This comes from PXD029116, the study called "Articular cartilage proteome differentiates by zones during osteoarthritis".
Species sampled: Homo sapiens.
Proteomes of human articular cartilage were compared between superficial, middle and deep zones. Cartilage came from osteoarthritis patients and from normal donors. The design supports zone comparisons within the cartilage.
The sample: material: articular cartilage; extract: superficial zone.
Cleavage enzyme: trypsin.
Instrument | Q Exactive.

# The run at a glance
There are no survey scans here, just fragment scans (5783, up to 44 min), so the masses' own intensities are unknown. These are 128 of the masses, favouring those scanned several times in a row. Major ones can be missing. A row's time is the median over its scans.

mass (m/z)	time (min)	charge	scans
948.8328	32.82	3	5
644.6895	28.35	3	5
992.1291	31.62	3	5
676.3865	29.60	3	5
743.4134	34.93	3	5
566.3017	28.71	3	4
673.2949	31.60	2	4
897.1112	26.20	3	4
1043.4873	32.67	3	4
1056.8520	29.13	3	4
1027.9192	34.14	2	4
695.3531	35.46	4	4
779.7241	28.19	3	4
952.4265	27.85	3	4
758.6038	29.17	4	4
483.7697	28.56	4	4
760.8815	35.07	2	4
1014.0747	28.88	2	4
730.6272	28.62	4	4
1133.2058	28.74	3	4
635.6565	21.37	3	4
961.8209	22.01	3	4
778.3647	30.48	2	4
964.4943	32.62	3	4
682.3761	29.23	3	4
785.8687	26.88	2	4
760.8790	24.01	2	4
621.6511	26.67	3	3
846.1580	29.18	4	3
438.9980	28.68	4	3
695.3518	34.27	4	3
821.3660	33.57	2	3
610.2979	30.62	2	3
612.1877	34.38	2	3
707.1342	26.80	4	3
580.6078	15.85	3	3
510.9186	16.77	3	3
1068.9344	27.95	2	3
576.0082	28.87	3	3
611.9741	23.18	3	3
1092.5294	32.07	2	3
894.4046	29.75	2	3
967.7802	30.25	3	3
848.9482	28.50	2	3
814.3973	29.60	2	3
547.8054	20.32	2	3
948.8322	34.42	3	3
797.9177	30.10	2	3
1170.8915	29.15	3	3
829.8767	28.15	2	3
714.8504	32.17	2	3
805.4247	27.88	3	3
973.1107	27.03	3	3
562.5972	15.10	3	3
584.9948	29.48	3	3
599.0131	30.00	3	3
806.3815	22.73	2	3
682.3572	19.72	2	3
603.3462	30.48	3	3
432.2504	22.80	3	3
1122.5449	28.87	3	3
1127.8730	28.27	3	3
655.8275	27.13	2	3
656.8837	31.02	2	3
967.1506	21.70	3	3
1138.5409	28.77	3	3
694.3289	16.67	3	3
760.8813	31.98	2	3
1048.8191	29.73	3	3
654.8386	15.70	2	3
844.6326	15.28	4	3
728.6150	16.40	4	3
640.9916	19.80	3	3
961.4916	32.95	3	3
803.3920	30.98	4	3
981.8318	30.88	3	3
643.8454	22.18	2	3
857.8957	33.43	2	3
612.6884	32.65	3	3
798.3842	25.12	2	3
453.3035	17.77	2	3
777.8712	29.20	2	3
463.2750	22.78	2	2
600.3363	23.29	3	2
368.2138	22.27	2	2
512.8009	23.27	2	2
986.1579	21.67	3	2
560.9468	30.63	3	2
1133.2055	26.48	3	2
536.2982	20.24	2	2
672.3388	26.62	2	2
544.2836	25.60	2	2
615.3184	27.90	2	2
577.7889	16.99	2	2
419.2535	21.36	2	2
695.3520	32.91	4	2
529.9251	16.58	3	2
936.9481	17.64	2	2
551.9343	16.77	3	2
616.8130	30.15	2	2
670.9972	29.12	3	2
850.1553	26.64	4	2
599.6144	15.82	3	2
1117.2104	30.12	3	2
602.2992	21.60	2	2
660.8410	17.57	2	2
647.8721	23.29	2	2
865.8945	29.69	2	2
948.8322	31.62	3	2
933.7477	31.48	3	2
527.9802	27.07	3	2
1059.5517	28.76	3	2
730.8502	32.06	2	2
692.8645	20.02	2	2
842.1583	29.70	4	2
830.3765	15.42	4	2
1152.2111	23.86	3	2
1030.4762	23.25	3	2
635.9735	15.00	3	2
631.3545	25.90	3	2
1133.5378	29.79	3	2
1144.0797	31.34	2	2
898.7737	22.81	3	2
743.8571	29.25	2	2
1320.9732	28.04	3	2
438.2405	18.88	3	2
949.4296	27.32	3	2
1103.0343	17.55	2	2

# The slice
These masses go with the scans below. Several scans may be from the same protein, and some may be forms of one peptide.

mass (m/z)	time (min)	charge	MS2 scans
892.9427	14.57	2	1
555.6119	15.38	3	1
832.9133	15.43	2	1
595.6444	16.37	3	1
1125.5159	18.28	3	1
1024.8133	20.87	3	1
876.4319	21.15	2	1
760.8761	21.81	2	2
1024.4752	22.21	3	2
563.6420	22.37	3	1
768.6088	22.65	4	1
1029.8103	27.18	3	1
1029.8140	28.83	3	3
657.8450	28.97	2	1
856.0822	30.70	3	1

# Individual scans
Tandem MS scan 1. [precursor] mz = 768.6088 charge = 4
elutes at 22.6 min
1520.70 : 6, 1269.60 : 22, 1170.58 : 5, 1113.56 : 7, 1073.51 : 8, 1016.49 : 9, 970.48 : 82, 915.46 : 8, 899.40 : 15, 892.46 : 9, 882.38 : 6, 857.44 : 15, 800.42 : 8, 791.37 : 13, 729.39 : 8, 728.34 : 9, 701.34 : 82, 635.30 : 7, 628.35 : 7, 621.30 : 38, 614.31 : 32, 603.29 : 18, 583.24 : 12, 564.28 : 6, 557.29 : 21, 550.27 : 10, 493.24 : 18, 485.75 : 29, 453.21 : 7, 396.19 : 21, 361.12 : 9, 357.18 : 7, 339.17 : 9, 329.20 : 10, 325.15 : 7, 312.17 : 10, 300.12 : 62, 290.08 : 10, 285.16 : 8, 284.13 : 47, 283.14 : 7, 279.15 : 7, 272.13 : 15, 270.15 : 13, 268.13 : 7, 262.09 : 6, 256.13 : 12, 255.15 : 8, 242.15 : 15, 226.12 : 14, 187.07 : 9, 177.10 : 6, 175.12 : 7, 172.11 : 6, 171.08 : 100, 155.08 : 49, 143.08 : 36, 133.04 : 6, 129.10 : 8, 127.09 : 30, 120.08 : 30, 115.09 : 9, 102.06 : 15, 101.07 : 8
Possible peptides:
  GPP[Oxidation]GPAGAP[Oxidation]GPQGFQGNPGEP[Oxidation]GEP[Oxidation]GVSGPMGPR (70%)
From: Collagen alpha-1(II) chain (COL2A1, P02458), if the peptide is right
Assigned peaks:
* 175.12 = y1
* 329.20 = y3
* 557.29 = y5
* 279.15 = y5++
* 614.31 = y6
* 701.34 = y7
* 800.42 = y8
* 857.44 = y9
* 970.48 = y10
* 485.75 = y10++
* 1269.60 = y13
* 635.30 = y13++
* 728.34 = y15++
* 155.08 = b2
* 268.13 = b3
* 325.15 = b4
* 493.24 = b6
* 550.27 = b7
* 621.30 = b8
* 791.37 = b10
* 1016.49 = b12
* 1073.51 = b13
* 255.15 = y2-NH3
* 312.17 = y3-NH3
* 603.29 = b8-H2O
* 127.09 = a2
* 143.08 = int. P[Oxidation]G-CO
* 171.08 = int. P[Oxidation]G
* 187.07 = int. GE
* 226.12 = int. PQ
* 270.15 = int. P[Oxidation]GV
* 283.14 = int. GPQ
* 284.13 = int. PGE
* 300.12 = int. GEP[Oxidation]
* 339.17 = int. P[Oxidation]GPA
* 357.18 = int. P[Oxidation]GVS
* 396.19 = int. P[Oxidation]GPQ
* 453.21 = int. P[Oxidation]GPQG
* 583.24 = int. PGEP[Oxidation]GE
* 101.07 = immonium Q
* 102.06 = immonium E
* 120.08 = immonium F

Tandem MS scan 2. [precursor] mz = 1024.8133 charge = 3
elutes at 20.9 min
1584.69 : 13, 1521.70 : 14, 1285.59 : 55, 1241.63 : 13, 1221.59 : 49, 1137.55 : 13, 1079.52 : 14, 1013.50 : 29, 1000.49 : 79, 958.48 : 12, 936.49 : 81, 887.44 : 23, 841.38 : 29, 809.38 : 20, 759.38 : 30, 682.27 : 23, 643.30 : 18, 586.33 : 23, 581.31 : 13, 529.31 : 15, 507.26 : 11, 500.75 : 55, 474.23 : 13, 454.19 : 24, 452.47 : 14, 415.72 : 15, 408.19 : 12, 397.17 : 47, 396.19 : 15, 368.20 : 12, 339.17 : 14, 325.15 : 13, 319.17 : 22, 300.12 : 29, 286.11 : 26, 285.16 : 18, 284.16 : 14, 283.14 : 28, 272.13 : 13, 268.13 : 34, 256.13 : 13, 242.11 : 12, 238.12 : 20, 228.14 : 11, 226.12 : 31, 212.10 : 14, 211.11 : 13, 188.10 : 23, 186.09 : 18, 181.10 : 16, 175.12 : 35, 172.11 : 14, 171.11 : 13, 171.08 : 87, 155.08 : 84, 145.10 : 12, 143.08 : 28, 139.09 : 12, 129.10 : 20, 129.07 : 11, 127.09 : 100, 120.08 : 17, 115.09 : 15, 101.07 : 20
Possible peptides:
  GPQGLQGQQGGAGPTGPP[Oxidation]GEP[Oxidation]GDP[Oxidation]GPM[Oxidation]GPIGSR (25%)
  GPQGLQGQQGGAGPTGPP[Oxidation]GEP[Oxidation]GDP[Oxidation]GP[Oxidation]MGPIGSR (10%)
From: Collagen alpha-2(V) chain (COL5A2, P05997), if the peptide is right
Assigned peaks under the best match:
* 175.12 = y1
* 319.17 = y3
* 529.31 = y5
* 586.33 = y6
* 415.72 = y8++
* 887.44 = y9
* 1000.49 = y10
* 500.75 = y10++
* 1285.59 = y13
* 643.30 = y13++
* 1584.69 = y16
* 841.38 = y17++
* 155.08 = b2
* 283.14 = b3
* 581.31 = b6
* 1079.52 = b12
* 285.16 = y6-NH3++
* 936.49 = y10-CH4SO
* 1221.59 = y13-CH4SO
* 809.38 = y17-CH4SO++
* 127.09 = a2
* 186.09 = int. GGA
* 226.12 = int. AGP
* 238.12 = int. GPT-H2O
* 256.13 = int. GPT
* 268.13 = int. GPP[Oxidation]
* 286.11 = int. P[Oxidation]GD
* 300.12 = int. P[Oxidation]GE
* 325.15 = int. GPP[Oxidation]G
* 397.17 = int. PP[Oxidation]GE
* 101.07 = immonium Q

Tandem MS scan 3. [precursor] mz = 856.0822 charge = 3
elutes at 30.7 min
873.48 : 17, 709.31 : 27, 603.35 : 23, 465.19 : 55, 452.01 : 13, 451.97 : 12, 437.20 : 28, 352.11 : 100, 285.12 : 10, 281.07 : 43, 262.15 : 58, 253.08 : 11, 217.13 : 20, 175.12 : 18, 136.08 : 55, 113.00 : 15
Possible peptides:
  C[Pyro-carbamidomethyl]HALPFITSGTYTC[Carbamidomethyl]TNGVLLDSR (40%)
From: Sushi repeat-containing protein SRPX2 (SRPX2, O60687), if the peptide is right
Assigned peaks:
* 175.12 = y1
* 262.15 = y2
* 603.35 = y5
* 873.48 = y8
* 281.07 = b2
* 352.11 = b3
* 465.19 = b4
* 709.31 = b6
* 253.08 = a2
* 437.20 = a4
* 136.08 = immonium Y

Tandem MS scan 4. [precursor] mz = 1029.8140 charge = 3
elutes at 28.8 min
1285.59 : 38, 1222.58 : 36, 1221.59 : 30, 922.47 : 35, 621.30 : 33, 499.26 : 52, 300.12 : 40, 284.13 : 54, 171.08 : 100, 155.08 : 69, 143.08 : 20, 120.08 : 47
Possible peptides: no confident match

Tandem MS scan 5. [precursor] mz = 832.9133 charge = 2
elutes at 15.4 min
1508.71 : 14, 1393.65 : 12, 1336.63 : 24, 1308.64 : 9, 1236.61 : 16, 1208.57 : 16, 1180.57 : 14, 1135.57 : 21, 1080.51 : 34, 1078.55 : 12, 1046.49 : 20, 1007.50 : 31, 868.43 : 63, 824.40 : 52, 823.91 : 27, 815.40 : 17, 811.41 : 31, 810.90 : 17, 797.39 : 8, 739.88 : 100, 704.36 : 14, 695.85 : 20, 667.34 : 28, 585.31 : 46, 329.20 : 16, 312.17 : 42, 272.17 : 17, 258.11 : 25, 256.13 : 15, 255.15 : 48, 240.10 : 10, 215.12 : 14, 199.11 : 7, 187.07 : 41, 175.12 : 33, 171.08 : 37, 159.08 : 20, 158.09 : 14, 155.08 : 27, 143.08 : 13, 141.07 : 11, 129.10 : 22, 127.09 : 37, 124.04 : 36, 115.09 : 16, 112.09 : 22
Possible peptides:
  GEAGPTGARGPEGAQGPR (99%)
From: Collagen alpha-1(II) chain (COL2A1, P02458)
Assigned peaks:
* 175.12 = y1
* 272.17 = y2
* 329.20 = y3
* 585.31 = y6
* 811.41 = y8
* 868.43 = y9
* 704.36 = y15++
* 739.88 = y16++
* 187.07 = b2
* 258.11 = b3
* 797.39 = b9
* 1080.51 = b12
* 1208.57 = b14
* 1336.63 = b15
* 1393.65 = b16
* 158.09 = y1-NH3
* 255.15 = y2-NH3
* 312.17 = y3-NH3
* 1007.50 = y10-NH3
* 1078.55 = y11-NH3
* 1135.57 = y12-NH3
* 1236.61 = y13-NH3
* 667.34 = y14-NH3++
* 695.85 = y15-NH3++
* 240.10 = b3-H2O
* 159.08 = a2
* 1180.57 = a14
* 1308.64 = a15
* 823.91 = precursor-H2O++
* 824.40 = precursor-NH3++
* 127.09 = int. GP-CO
* 155.08 = int. GP
* 199.11 = int. PT
* 256.13 = int. GPT
* 112.09 = immonium R-NH3

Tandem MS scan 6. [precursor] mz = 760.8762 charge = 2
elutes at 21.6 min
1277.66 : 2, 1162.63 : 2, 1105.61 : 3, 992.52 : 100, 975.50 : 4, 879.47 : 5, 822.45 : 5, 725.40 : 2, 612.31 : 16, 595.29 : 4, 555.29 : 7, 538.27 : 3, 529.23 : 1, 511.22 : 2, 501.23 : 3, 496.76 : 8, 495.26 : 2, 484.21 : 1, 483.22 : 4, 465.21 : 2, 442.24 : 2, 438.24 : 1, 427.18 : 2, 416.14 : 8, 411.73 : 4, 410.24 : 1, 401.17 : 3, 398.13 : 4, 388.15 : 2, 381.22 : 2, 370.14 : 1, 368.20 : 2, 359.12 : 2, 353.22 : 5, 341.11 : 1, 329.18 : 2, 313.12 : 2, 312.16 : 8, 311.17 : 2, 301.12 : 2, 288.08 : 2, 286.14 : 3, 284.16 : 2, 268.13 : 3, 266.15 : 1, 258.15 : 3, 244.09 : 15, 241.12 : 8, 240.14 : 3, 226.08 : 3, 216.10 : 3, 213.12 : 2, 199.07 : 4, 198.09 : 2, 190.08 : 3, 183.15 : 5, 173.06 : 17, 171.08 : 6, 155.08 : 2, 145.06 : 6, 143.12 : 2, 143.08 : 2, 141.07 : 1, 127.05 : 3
Possible peptides: unknown

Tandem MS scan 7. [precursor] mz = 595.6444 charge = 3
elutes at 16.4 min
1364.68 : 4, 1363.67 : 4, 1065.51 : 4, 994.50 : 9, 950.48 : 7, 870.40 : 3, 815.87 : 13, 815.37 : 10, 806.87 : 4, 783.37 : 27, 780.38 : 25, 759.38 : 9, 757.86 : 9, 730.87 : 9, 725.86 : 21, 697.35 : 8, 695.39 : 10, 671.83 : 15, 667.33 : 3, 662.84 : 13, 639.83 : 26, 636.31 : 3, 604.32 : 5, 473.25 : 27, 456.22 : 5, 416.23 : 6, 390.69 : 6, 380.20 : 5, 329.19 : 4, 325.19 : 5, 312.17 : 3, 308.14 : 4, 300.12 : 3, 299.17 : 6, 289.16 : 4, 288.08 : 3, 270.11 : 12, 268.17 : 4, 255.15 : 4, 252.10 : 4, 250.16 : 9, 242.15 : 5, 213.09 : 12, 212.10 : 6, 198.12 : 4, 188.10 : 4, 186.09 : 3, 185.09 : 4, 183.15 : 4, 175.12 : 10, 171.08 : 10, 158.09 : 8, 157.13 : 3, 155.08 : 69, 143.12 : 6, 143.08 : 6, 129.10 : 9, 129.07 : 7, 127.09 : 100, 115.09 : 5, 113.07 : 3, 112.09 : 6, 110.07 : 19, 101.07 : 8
Possible peptides:
  GPLGPP[Oxidation]GKDGLP[Oxidation]GHP[Oxidation]GQR (70%)
From: Collagen alpha-2(XI) chain (COL11A2, P13942), if the peptide is right
Assigned peaks:
* 175.12 = y1
* 473.25 = y4
* 667.33 = y6
* 780.38 = y7
* 390.69 = y7++
* 950.48 = y9
* 1065.51 = y10
* 1363.67 = y13
* 730.87 = y14++
* 759.38 = y15++
* 155.08 = b2
* 268.17 = b3
* 325.19 = b4
* 158.09 = y1-NH3
* 456.22 = y4-NH3
* 250.16 = b3-H2O
* 127.09 = a2
* 143.08 = int. P[Oxidation]G-CO
* 171.08 = int. P[Oxidation]G
* 186.09 = int. GQ
* 299.17 = int. P[Oxidation]GK
* 308.14 = int. P[Oxidation]GH
* 101.07 = immonium Q
* 110.07 = immonium H
* 112.09 = immonium R-NH3

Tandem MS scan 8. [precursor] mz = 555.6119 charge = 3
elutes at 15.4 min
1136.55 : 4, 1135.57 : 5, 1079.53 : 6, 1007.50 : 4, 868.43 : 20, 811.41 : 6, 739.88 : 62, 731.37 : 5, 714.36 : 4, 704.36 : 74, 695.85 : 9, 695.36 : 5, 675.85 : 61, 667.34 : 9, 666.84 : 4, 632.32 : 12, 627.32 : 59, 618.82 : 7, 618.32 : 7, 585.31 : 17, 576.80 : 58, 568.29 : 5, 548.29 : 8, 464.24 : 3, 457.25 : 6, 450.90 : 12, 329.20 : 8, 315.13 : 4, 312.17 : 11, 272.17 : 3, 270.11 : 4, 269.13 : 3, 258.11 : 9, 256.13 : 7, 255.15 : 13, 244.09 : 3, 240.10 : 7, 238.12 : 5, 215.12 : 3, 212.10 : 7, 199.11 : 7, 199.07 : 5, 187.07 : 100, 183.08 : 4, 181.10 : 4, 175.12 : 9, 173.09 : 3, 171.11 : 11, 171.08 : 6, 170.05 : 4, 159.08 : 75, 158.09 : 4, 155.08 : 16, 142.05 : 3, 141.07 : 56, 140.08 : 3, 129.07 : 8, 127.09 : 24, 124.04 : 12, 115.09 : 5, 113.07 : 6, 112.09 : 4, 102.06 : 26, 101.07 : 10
Same neutral mass as scan 5, in a different charge state and at about the same time. Shared peaks include scan 5's y1, y2, y3, y6, y8, y9, y15++ and y16++.
Possible peptides:
  GEAGPTGARGPEGAQGPR (99%)
From: Collagen alpha-1(II) chain (COL2A1, P02458)
Assigned peaks:
* 175.12 = y1
* 272.17 = y2
* 329.20 = y3
* 457.25 = y4
* 585.31 = y6
* 714.36 = y7
* 811.41 = y8
* 868.43 = y9
* 548.29 = y11++
* 576.80 = y12++
* 627.32 = y13++
* 675.85 = y14++
* 704.36 = y15++
* 739.88 = y16++
* 187.07 = b2
* 258.11 = b3
* 315.13 = b4
* 158.09 = y1-NH3
* 255.15 = y2-NH3
* 312.17 = y3-NH3
* 568.29 = y6-NH3
* 1007.50 = y10-NH3
* 1135.57 = y12-NH3
* 618.32 = y13-H2O++
* 618.82 = y13-NH3++
* 666.84 = y14-H2O++
* 667.34 = y14-NH3++
* 695.36 = y15-H2O++
* 695.85 = y15-NH3++
* 731.37 = y16-NH3++
* 240.10 = b3-H2O
* 159.08 = a2
* 127.09 = int. GP-CO
* 129.07 = int. AG
* 155.08 = int. GP
* 171.11 = int. PT-CO
* 181.10 = int. PT-H2O
* 199.11 = int. PT
* 238.12 = int. GPT-H2O
* 256.13 = int. GPT
* 101.07 = immonium Q
* 102.06 = immonium E
* 112.09 = immonium R-NH3

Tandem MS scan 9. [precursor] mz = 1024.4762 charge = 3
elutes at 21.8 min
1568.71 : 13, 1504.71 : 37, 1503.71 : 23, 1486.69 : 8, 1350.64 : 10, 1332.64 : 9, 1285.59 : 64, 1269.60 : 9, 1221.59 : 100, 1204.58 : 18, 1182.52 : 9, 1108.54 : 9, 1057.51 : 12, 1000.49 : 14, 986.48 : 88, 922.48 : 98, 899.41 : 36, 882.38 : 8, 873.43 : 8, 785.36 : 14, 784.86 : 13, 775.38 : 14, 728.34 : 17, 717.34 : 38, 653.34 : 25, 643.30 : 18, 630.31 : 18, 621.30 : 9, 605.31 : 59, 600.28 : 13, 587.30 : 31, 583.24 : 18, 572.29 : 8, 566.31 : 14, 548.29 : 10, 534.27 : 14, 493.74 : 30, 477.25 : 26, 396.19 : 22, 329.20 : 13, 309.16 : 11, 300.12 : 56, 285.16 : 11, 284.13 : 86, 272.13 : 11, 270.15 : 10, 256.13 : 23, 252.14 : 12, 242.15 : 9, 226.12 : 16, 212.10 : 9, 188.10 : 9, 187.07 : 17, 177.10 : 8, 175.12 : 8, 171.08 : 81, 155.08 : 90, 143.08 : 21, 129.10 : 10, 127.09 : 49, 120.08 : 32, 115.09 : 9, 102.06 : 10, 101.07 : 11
Possible peptides:
  GPPGPAGAP[Oxidation]GPQGFQGNPGEP[Oxidation]GEP[Oxidation]GVSGPM[Oxidation]GPR (40%)
  GPPGPAGAP[Oxidation]GPQGFQGNPGEP[Oxidation]GEP[Oxidation]GVSGP[Oxidation]MGPR (35%)
From: Collagen alpha-1(II) chain (COL2A1, P02458), if the peptide is right
Assigned peaks under the best match:
* 175.12 = y1
* 329.20 = y3
* 630.31 = y6
* 717.34 = y7
* 873.43 = y9
* 986.48 = y10
* 493.74 = y10++
* 1285.59 = y13
* 643.30 = y13++
* 1568.71 = y16
* 784.86 = y16++
* 155.08 = b2
* 252.14 = b3
* 309.16 = b4
* 477.25 = b6
* 534.27 = b7
* 605.31 = b8
* 775.38 = b10
* 1000.49 = b12
* 1057.51 = b13
* 1204.58 = b14
* 1332.64 = b15
* 1503.71 = b17
* 566.31 = y6-CH4SO
* 653.34 = y7-CH4SO
* 922.48 = y10-CH4SO
* 1108.54 = y12-CH4SO
* 1221.59 = y13-CH4SO
* 1350.64 = y14-CH4SO
* 1504.71 = y16-CH4SO
* 587.30 = b8-H2O
* 1486.69 = b17-NH3
* 127.09 = a2
* 143.08 = int. P[Oxidation]G-CO
* 171.08 = int. P[Oxidation]G
* 187.07 = int. GE
* 212.10 = int. NP
* 226.12 = int. PQ
* 270.15 = int. P[Oxidation]GV
* 284.13 = int. PGE
* 300.12 = int. GEP[Oxidation]
* 396.19 = int. P[Oxidation]GPQ
* 583.24 = int. PGEP[Oxidation]GE
* 600.28 = int. P[Oxidation]GPQGF
* 101.07 = immonium Q
* 102.06 = immonium E
* 120.08 = immonium F
* 785.36 = y16++ isotope

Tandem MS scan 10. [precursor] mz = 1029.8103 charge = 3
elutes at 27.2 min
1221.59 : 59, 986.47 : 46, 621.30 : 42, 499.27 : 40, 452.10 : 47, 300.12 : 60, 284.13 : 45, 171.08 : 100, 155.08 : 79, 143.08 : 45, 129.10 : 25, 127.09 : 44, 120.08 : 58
Possible peptides: unidentified

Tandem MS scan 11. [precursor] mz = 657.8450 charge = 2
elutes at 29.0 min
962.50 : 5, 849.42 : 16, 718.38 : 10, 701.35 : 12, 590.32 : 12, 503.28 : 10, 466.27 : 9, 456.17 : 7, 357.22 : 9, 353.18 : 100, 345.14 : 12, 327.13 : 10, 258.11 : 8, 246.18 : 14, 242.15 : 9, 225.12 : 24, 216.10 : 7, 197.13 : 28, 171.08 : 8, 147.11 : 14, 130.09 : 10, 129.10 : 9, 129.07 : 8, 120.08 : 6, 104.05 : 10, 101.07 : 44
Possible peptides:
  [Gln->pyro-Glu]-QLQINVDC[Carbamidomethyl]TLK (90%)
From: TGF-beta-activated kinase 1 and MAP3K7-binding protein 3 (TAB3, Q8N5C8)
Assigned peaks:
* 147.11 = y1
* 849.42 = y7
* 962.50 = y8
* 225.12 = b2
* 353.18 = b3
* 466.27 = b4
* 129.10 = y1-H2O
* 130.09 = y1-NH3
* 197.13 = a2
* 242.15 = int. LQ
* 101.07 = immonium Q

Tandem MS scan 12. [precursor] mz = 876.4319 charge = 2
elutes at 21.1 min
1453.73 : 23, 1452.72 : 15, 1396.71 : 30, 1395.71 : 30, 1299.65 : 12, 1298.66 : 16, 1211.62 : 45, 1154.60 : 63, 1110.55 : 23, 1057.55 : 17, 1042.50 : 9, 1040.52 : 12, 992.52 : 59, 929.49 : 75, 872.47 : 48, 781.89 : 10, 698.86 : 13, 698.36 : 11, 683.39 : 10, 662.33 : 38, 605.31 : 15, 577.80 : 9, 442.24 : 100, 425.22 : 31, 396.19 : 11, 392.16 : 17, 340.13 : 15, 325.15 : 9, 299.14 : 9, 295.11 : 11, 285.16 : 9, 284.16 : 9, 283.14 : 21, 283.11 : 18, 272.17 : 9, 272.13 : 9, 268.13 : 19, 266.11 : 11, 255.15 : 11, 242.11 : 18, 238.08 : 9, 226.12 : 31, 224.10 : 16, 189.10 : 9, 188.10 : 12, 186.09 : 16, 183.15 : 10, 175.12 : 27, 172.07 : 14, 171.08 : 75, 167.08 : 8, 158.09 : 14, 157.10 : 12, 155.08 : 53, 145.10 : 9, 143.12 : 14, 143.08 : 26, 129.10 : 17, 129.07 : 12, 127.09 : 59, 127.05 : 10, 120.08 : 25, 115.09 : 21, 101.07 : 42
Possible peptides:
  GNQGPSGPQGPLGYP[Oxidation]GPR (75%)
From: Collagen alpha-2(XI) chain (COL11A2, P13942), if the peptide is right
Assigned peaks:
* 175.12 = y1
* 272.17 = y2
* 442.24 = y4
* 605.31 = y5
* 662.33 = y6
* 872.47 = y8
* 929.49 = y9
* 1057.55 = y10
* 1154.60 = y11
* 577.80 = y11++
* 1211.62 = y12
* 1298.66 = y13
* 1395.71 = y14
* 698.36 = y14++
* 1452.72 = y15
* 172.07 = b2
* 158.09 = y1-NH3
* 255.15 = y2-NH3
* 425.22 = y4-NH3
* 1040.52 = y10-NH3
* 781.89 = y16-H2O++
* 283.11 = b3-NH3
* 340.13 = b4-NH3
* 127.09 = int. GP-CO
* 143.08 = int. P[Oxidation]G-CO
* 155.08 = int. GP
* 171.08 = int. P[Oxidation]G
* 186.09 = int. QG
* 224.10 = int. GPS-H2O
* 226.12 = int. PQ
* 242.11 = int. GPS
* 268.13 = int. P[Oxidation]GP
* 283.14 = int. QGP
* 299.14 = int. GPSG
* 101.07 = immonium Q
* 698.86 = y14++ isotope
* 1396.71 = y14 isotope
* 1453.73 = y15 isotope

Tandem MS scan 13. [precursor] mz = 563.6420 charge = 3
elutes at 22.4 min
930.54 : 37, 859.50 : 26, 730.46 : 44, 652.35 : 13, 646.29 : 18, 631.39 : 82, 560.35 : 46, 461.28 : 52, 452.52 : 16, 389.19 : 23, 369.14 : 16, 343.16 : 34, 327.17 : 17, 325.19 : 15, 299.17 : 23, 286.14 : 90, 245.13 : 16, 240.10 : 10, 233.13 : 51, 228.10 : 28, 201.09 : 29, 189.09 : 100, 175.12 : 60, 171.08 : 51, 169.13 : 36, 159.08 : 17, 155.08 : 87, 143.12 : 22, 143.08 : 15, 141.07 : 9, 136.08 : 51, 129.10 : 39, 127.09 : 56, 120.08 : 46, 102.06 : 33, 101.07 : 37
Possible peptides:
  M[Oxidation]LQEQLAEVAVSAKR (99%)
From: Collagen alpha-2(IX) chain (COL9A2, Q14055)
Assigned peaks:
* 175.12 = y1
* 461.28 = y4
* 560.35 = y5
* 631.39 = y6
* 730.46 = y7
* 859.50 = y8
* 930.54 = y9
* 389.19 = b3
* 646.29 = b5
* 325.19 = b3-CH4SO
* 233.13 = a2
* 101.07 = immonium Q
* 102.06 = immonium E

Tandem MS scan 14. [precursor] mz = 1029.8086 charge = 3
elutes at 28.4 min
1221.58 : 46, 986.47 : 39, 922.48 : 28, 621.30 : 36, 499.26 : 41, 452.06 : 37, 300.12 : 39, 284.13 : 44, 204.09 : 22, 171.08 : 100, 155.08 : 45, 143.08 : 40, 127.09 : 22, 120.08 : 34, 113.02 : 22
Possible peptides: no peptide assigned

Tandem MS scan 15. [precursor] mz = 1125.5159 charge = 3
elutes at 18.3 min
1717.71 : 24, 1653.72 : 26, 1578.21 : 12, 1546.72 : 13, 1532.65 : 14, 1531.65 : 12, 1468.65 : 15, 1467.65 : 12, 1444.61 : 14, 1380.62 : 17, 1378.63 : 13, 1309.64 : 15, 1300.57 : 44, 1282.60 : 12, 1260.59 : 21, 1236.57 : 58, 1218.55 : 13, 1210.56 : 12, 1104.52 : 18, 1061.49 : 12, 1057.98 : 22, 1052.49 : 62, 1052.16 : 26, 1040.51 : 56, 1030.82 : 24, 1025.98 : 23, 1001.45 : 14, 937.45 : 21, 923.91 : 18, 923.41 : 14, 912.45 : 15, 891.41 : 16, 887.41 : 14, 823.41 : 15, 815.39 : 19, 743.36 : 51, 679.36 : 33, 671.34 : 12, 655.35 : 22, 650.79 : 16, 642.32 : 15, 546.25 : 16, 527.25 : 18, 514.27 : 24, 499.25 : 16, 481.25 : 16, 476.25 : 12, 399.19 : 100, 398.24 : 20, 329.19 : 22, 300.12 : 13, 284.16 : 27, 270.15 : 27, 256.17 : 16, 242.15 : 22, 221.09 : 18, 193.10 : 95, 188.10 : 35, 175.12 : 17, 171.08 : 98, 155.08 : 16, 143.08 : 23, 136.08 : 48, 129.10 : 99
Possible peptides:
  GYP[Oxidation]GLDGAKGEAGAP[Oxidation]GVKGESGSP[Oxidation]GENGSP[Oxidation]GPM[Oxidation]GPR (20%)
  GYP[Oxidation]GLDGAKGEAGAP[Oxidation]GVKGESGSP[Oxidation]GENGSP[Oxidation]GP[Oxidation]MGPR (15%)
From: Collagen alpha-1(II) chain (COL2A1, P02458), if the peptide is right
Assigned peaks under the best match:
* 175.12 = y1
* 329.19 = y3
* 743.36 = y7
* 887.41 = y9
* 1001.45 = y10
* 1300.57 = y13
* 650.79 = y13++
* 1444.61 = y15
* 1531.65 = y16
* 1717.71 = y18
* 923.41 = y19++
* 1057.98 = y22++
* 1378.63 = y30++
* 1052.16 = y34+++
* 221.09 = b2
* 1061.49 = b11
* 1260.59 = b14
* 679.36 = y7-CH4SO
* 823.41 = y9-CH4SO
* 937.45 = y10-CH4SO
* 1236.57 = y13-CH4SO
* 1380.62 = y15-CH4SO
* 1467.65 = y16-CH4SO
* 1653.72 = y18-CH4SO
* 891.41 = y19-CH4SO++
* 1025.98 = y22-CH4SO++
* 193.10 = a2
* 270.15 = int. P[Oxidation]GV
* 284.16 = int. P[Oxidation]GL
* 300.12 = int. P[Oxidation]GE
* 398.24 = int. P[Oxidation]GVK
* 399.19 = int. P[Oxidation]GLD
* 527.25 = int. P[Oxidation]GLDGA
* 136.08 = immonium Y
* 923.91 = y19++ isotope
* 1052.49 = y34+++ isotope
* 1468.65 = y16-CH4SO isotope
* 1532.65 = y16 isotope

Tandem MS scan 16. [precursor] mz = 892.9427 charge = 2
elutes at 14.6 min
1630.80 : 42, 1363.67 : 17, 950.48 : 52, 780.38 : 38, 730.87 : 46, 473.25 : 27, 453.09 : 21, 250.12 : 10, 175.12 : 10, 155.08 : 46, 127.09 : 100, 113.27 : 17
Possible peptides:
  GPP[Oxidation]GPP[Oxidation]GKDGLP[Oxidation]GHP[Oxidation]GQR (40%)
From: Collagen alpha-1(XI) chain (COL11A1, P12107) (or a close relative), if the peptide is right
Assigned peaks:
* 175.12 = y1
* 473.25 = y4
* 780.38 = y7
* 950.48 = y9
* 1363.67 = y13
* 730.87 = y14++
* 1630.80 = y16
* 155.08 = b2
* 250.12 = b3-H2O
* 127.09 = a2

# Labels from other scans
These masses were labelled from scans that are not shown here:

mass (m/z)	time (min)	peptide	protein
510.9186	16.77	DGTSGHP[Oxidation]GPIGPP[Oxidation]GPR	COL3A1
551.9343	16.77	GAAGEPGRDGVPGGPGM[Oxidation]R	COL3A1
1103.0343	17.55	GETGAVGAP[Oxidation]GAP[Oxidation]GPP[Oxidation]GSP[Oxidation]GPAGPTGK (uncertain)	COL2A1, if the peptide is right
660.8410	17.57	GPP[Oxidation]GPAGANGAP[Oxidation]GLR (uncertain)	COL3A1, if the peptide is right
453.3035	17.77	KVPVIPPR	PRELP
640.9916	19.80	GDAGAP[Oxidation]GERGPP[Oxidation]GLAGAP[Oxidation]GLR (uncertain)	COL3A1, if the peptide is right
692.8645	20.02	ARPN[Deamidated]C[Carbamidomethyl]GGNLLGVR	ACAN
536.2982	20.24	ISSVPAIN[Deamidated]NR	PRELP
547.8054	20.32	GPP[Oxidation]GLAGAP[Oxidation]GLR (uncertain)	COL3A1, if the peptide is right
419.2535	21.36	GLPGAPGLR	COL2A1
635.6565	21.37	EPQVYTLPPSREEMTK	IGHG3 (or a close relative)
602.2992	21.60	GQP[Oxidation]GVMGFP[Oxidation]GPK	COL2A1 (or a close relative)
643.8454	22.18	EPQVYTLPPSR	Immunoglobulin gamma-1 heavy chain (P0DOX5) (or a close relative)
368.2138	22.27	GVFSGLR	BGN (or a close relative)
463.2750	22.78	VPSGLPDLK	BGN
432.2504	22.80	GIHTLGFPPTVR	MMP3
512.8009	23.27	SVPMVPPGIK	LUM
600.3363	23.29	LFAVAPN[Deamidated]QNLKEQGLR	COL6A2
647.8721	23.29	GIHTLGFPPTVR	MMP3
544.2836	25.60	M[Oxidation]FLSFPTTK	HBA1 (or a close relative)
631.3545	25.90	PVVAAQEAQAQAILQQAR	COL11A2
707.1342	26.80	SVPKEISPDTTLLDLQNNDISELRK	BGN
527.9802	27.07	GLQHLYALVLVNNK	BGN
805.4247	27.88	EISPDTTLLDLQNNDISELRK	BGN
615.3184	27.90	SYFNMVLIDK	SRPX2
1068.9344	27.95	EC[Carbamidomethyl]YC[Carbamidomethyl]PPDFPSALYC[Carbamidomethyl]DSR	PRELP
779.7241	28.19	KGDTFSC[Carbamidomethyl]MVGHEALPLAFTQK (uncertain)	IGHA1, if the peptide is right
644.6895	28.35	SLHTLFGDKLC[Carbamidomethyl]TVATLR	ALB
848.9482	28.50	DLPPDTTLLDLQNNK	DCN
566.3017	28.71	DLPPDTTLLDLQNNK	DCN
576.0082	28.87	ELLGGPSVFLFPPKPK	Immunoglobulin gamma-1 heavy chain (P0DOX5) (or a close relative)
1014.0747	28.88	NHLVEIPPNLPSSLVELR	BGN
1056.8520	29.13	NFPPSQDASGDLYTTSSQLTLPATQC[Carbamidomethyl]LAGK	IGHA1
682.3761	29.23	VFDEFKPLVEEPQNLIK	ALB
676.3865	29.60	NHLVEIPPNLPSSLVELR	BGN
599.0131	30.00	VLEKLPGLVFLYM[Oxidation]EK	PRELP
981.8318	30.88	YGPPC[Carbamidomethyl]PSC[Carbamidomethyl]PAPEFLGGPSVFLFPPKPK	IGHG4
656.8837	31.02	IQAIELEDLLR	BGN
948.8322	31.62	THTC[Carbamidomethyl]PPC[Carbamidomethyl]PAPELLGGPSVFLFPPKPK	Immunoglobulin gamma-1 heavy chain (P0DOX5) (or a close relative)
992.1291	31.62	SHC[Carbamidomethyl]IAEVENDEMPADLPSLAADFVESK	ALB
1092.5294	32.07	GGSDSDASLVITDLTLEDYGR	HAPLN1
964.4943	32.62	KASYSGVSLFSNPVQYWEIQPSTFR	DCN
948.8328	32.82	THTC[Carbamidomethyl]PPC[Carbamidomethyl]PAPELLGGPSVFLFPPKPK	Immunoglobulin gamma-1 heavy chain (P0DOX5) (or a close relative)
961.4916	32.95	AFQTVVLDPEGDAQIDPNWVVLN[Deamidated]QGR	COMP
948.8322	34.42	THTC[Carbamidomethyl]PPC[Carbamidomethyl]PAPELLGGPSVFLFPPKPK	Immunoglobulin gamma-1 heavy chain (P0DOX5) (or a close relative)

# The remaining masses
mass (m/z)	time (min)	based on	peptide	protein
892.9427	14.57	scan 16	GPP[Oxidation]GPP[Oxidation]GKDGLP[Oxidation]GHP[Oxidation]GQR (only a guess)	COL11A1 (or a close relative), if the peptide is right
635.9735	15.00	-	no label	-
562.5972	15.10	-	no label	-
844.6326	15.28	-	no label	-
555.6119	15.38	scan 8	GEAGPTGARGPEGAQGPR	COL2A1
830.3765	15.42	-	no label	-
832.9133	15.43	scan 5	GEAGPTGARGPEGAQGPR	COL2A1
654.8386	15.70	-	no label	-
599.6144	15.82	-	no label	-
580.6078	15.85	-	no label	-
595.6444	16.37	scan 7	GPLGPP[Oxidation]GKDGLP[Oxidation]GHP[Oxidation]GQR (uncertain)	COL11A2, if the peptide is right
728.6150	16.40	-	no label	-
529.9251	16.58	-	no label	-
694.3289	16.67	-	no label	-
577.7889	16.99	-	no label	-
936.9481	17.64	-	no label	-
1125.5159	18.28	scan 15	GYP[Oxidation]GLDGAKGEAGAP[Oxidation]GVKGESGSP[Oxidation]GENGSP[Oxidation]GPM[Oxidation]GPR (only a guess)	COL2A1, if the peptide is right
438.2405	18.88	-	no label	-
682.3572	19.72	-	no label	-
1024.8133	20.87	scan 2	GPQGLQGQQGGAGPTGPP[Oxidation]GEP[Oxidation]GDP[Oxidation]GPM[Oxidation]GPIGSR (only a guess)	COL5A2, if the peptide is right
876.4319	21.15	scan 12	GNQGPSGPQGPLGYP[Oxidation]GPR (uncertain)	COL11A2, if the peptide is right
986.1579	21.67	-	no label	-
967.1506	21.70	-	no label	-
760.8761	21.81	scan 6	no label	-
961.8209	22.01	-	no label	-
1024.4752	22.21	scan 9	GPPGPAGAP[Oxidation]GPQGFQGNPGEP[Oxidation]GEP[Oxidation]GVSGPM[Oxidation]GPR (only a guess)	COL2A1, if the peptide is right
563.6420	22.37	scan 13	M[Oxidation]LQEQLAEVAVSAKR	COL9A2
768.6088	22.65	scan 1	GPP[Oxidation]GPAGAP[Oxidation]GPQGFQGNPGEP[Oxidation]GEP[Oxidation]GVSGPMGPR (uncertain)	COL2A1, if the peptide is right
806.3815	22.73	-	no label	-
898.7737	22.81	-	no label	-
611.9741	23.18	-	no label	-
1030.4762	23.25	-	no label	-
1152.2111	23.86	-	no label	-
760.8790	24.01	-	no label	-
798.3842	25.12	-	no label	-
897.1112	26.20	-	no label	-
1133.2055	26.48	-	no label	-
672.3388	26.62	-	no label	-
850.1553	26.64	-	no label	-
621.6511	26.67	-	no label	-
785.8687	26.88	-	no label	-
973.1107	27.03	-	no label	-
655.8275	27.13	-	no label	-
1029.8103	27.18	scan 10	no label	-
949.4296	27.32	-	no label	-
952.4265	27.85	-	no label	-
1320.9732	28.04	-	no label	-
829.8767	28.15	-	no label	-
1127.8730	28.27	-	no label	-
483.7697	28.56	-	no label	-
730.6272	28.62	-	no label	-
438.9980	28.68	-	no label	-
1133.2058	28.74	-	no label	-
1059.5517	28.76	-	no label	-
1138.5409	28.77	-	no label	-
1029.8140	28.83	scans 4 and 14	no label	-
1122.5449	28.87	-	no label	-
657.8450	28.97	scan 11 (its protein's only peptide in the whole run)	[Gln->pyro-Glu]-QLQINVDC[Carbamidomethyl]TLK	TAB3 (rests on one peptide)
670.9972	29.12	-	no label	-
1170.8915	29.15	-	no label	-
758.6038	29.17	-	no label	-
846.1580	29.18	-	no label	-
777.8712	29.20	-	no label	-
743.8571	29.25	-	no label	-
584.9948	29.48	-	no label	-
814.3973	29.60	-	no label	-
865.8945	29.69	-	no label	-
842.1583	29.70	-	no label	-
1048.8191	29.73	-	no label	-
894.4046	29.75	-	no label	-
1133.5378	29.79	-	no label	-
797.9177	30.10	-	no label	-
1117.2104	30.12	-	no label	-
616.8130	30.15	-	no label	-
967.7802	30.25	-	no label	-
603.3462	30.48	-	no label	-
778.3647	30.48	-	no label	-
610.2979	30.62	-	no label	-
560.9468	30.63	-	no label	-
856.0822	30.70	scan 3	C[Pyro-carbamidomethyl]HALPFITSGTYTC[Carbamidomethyl]TNGVLLDSR (only a guess)	SRPX2, if the peptide is right
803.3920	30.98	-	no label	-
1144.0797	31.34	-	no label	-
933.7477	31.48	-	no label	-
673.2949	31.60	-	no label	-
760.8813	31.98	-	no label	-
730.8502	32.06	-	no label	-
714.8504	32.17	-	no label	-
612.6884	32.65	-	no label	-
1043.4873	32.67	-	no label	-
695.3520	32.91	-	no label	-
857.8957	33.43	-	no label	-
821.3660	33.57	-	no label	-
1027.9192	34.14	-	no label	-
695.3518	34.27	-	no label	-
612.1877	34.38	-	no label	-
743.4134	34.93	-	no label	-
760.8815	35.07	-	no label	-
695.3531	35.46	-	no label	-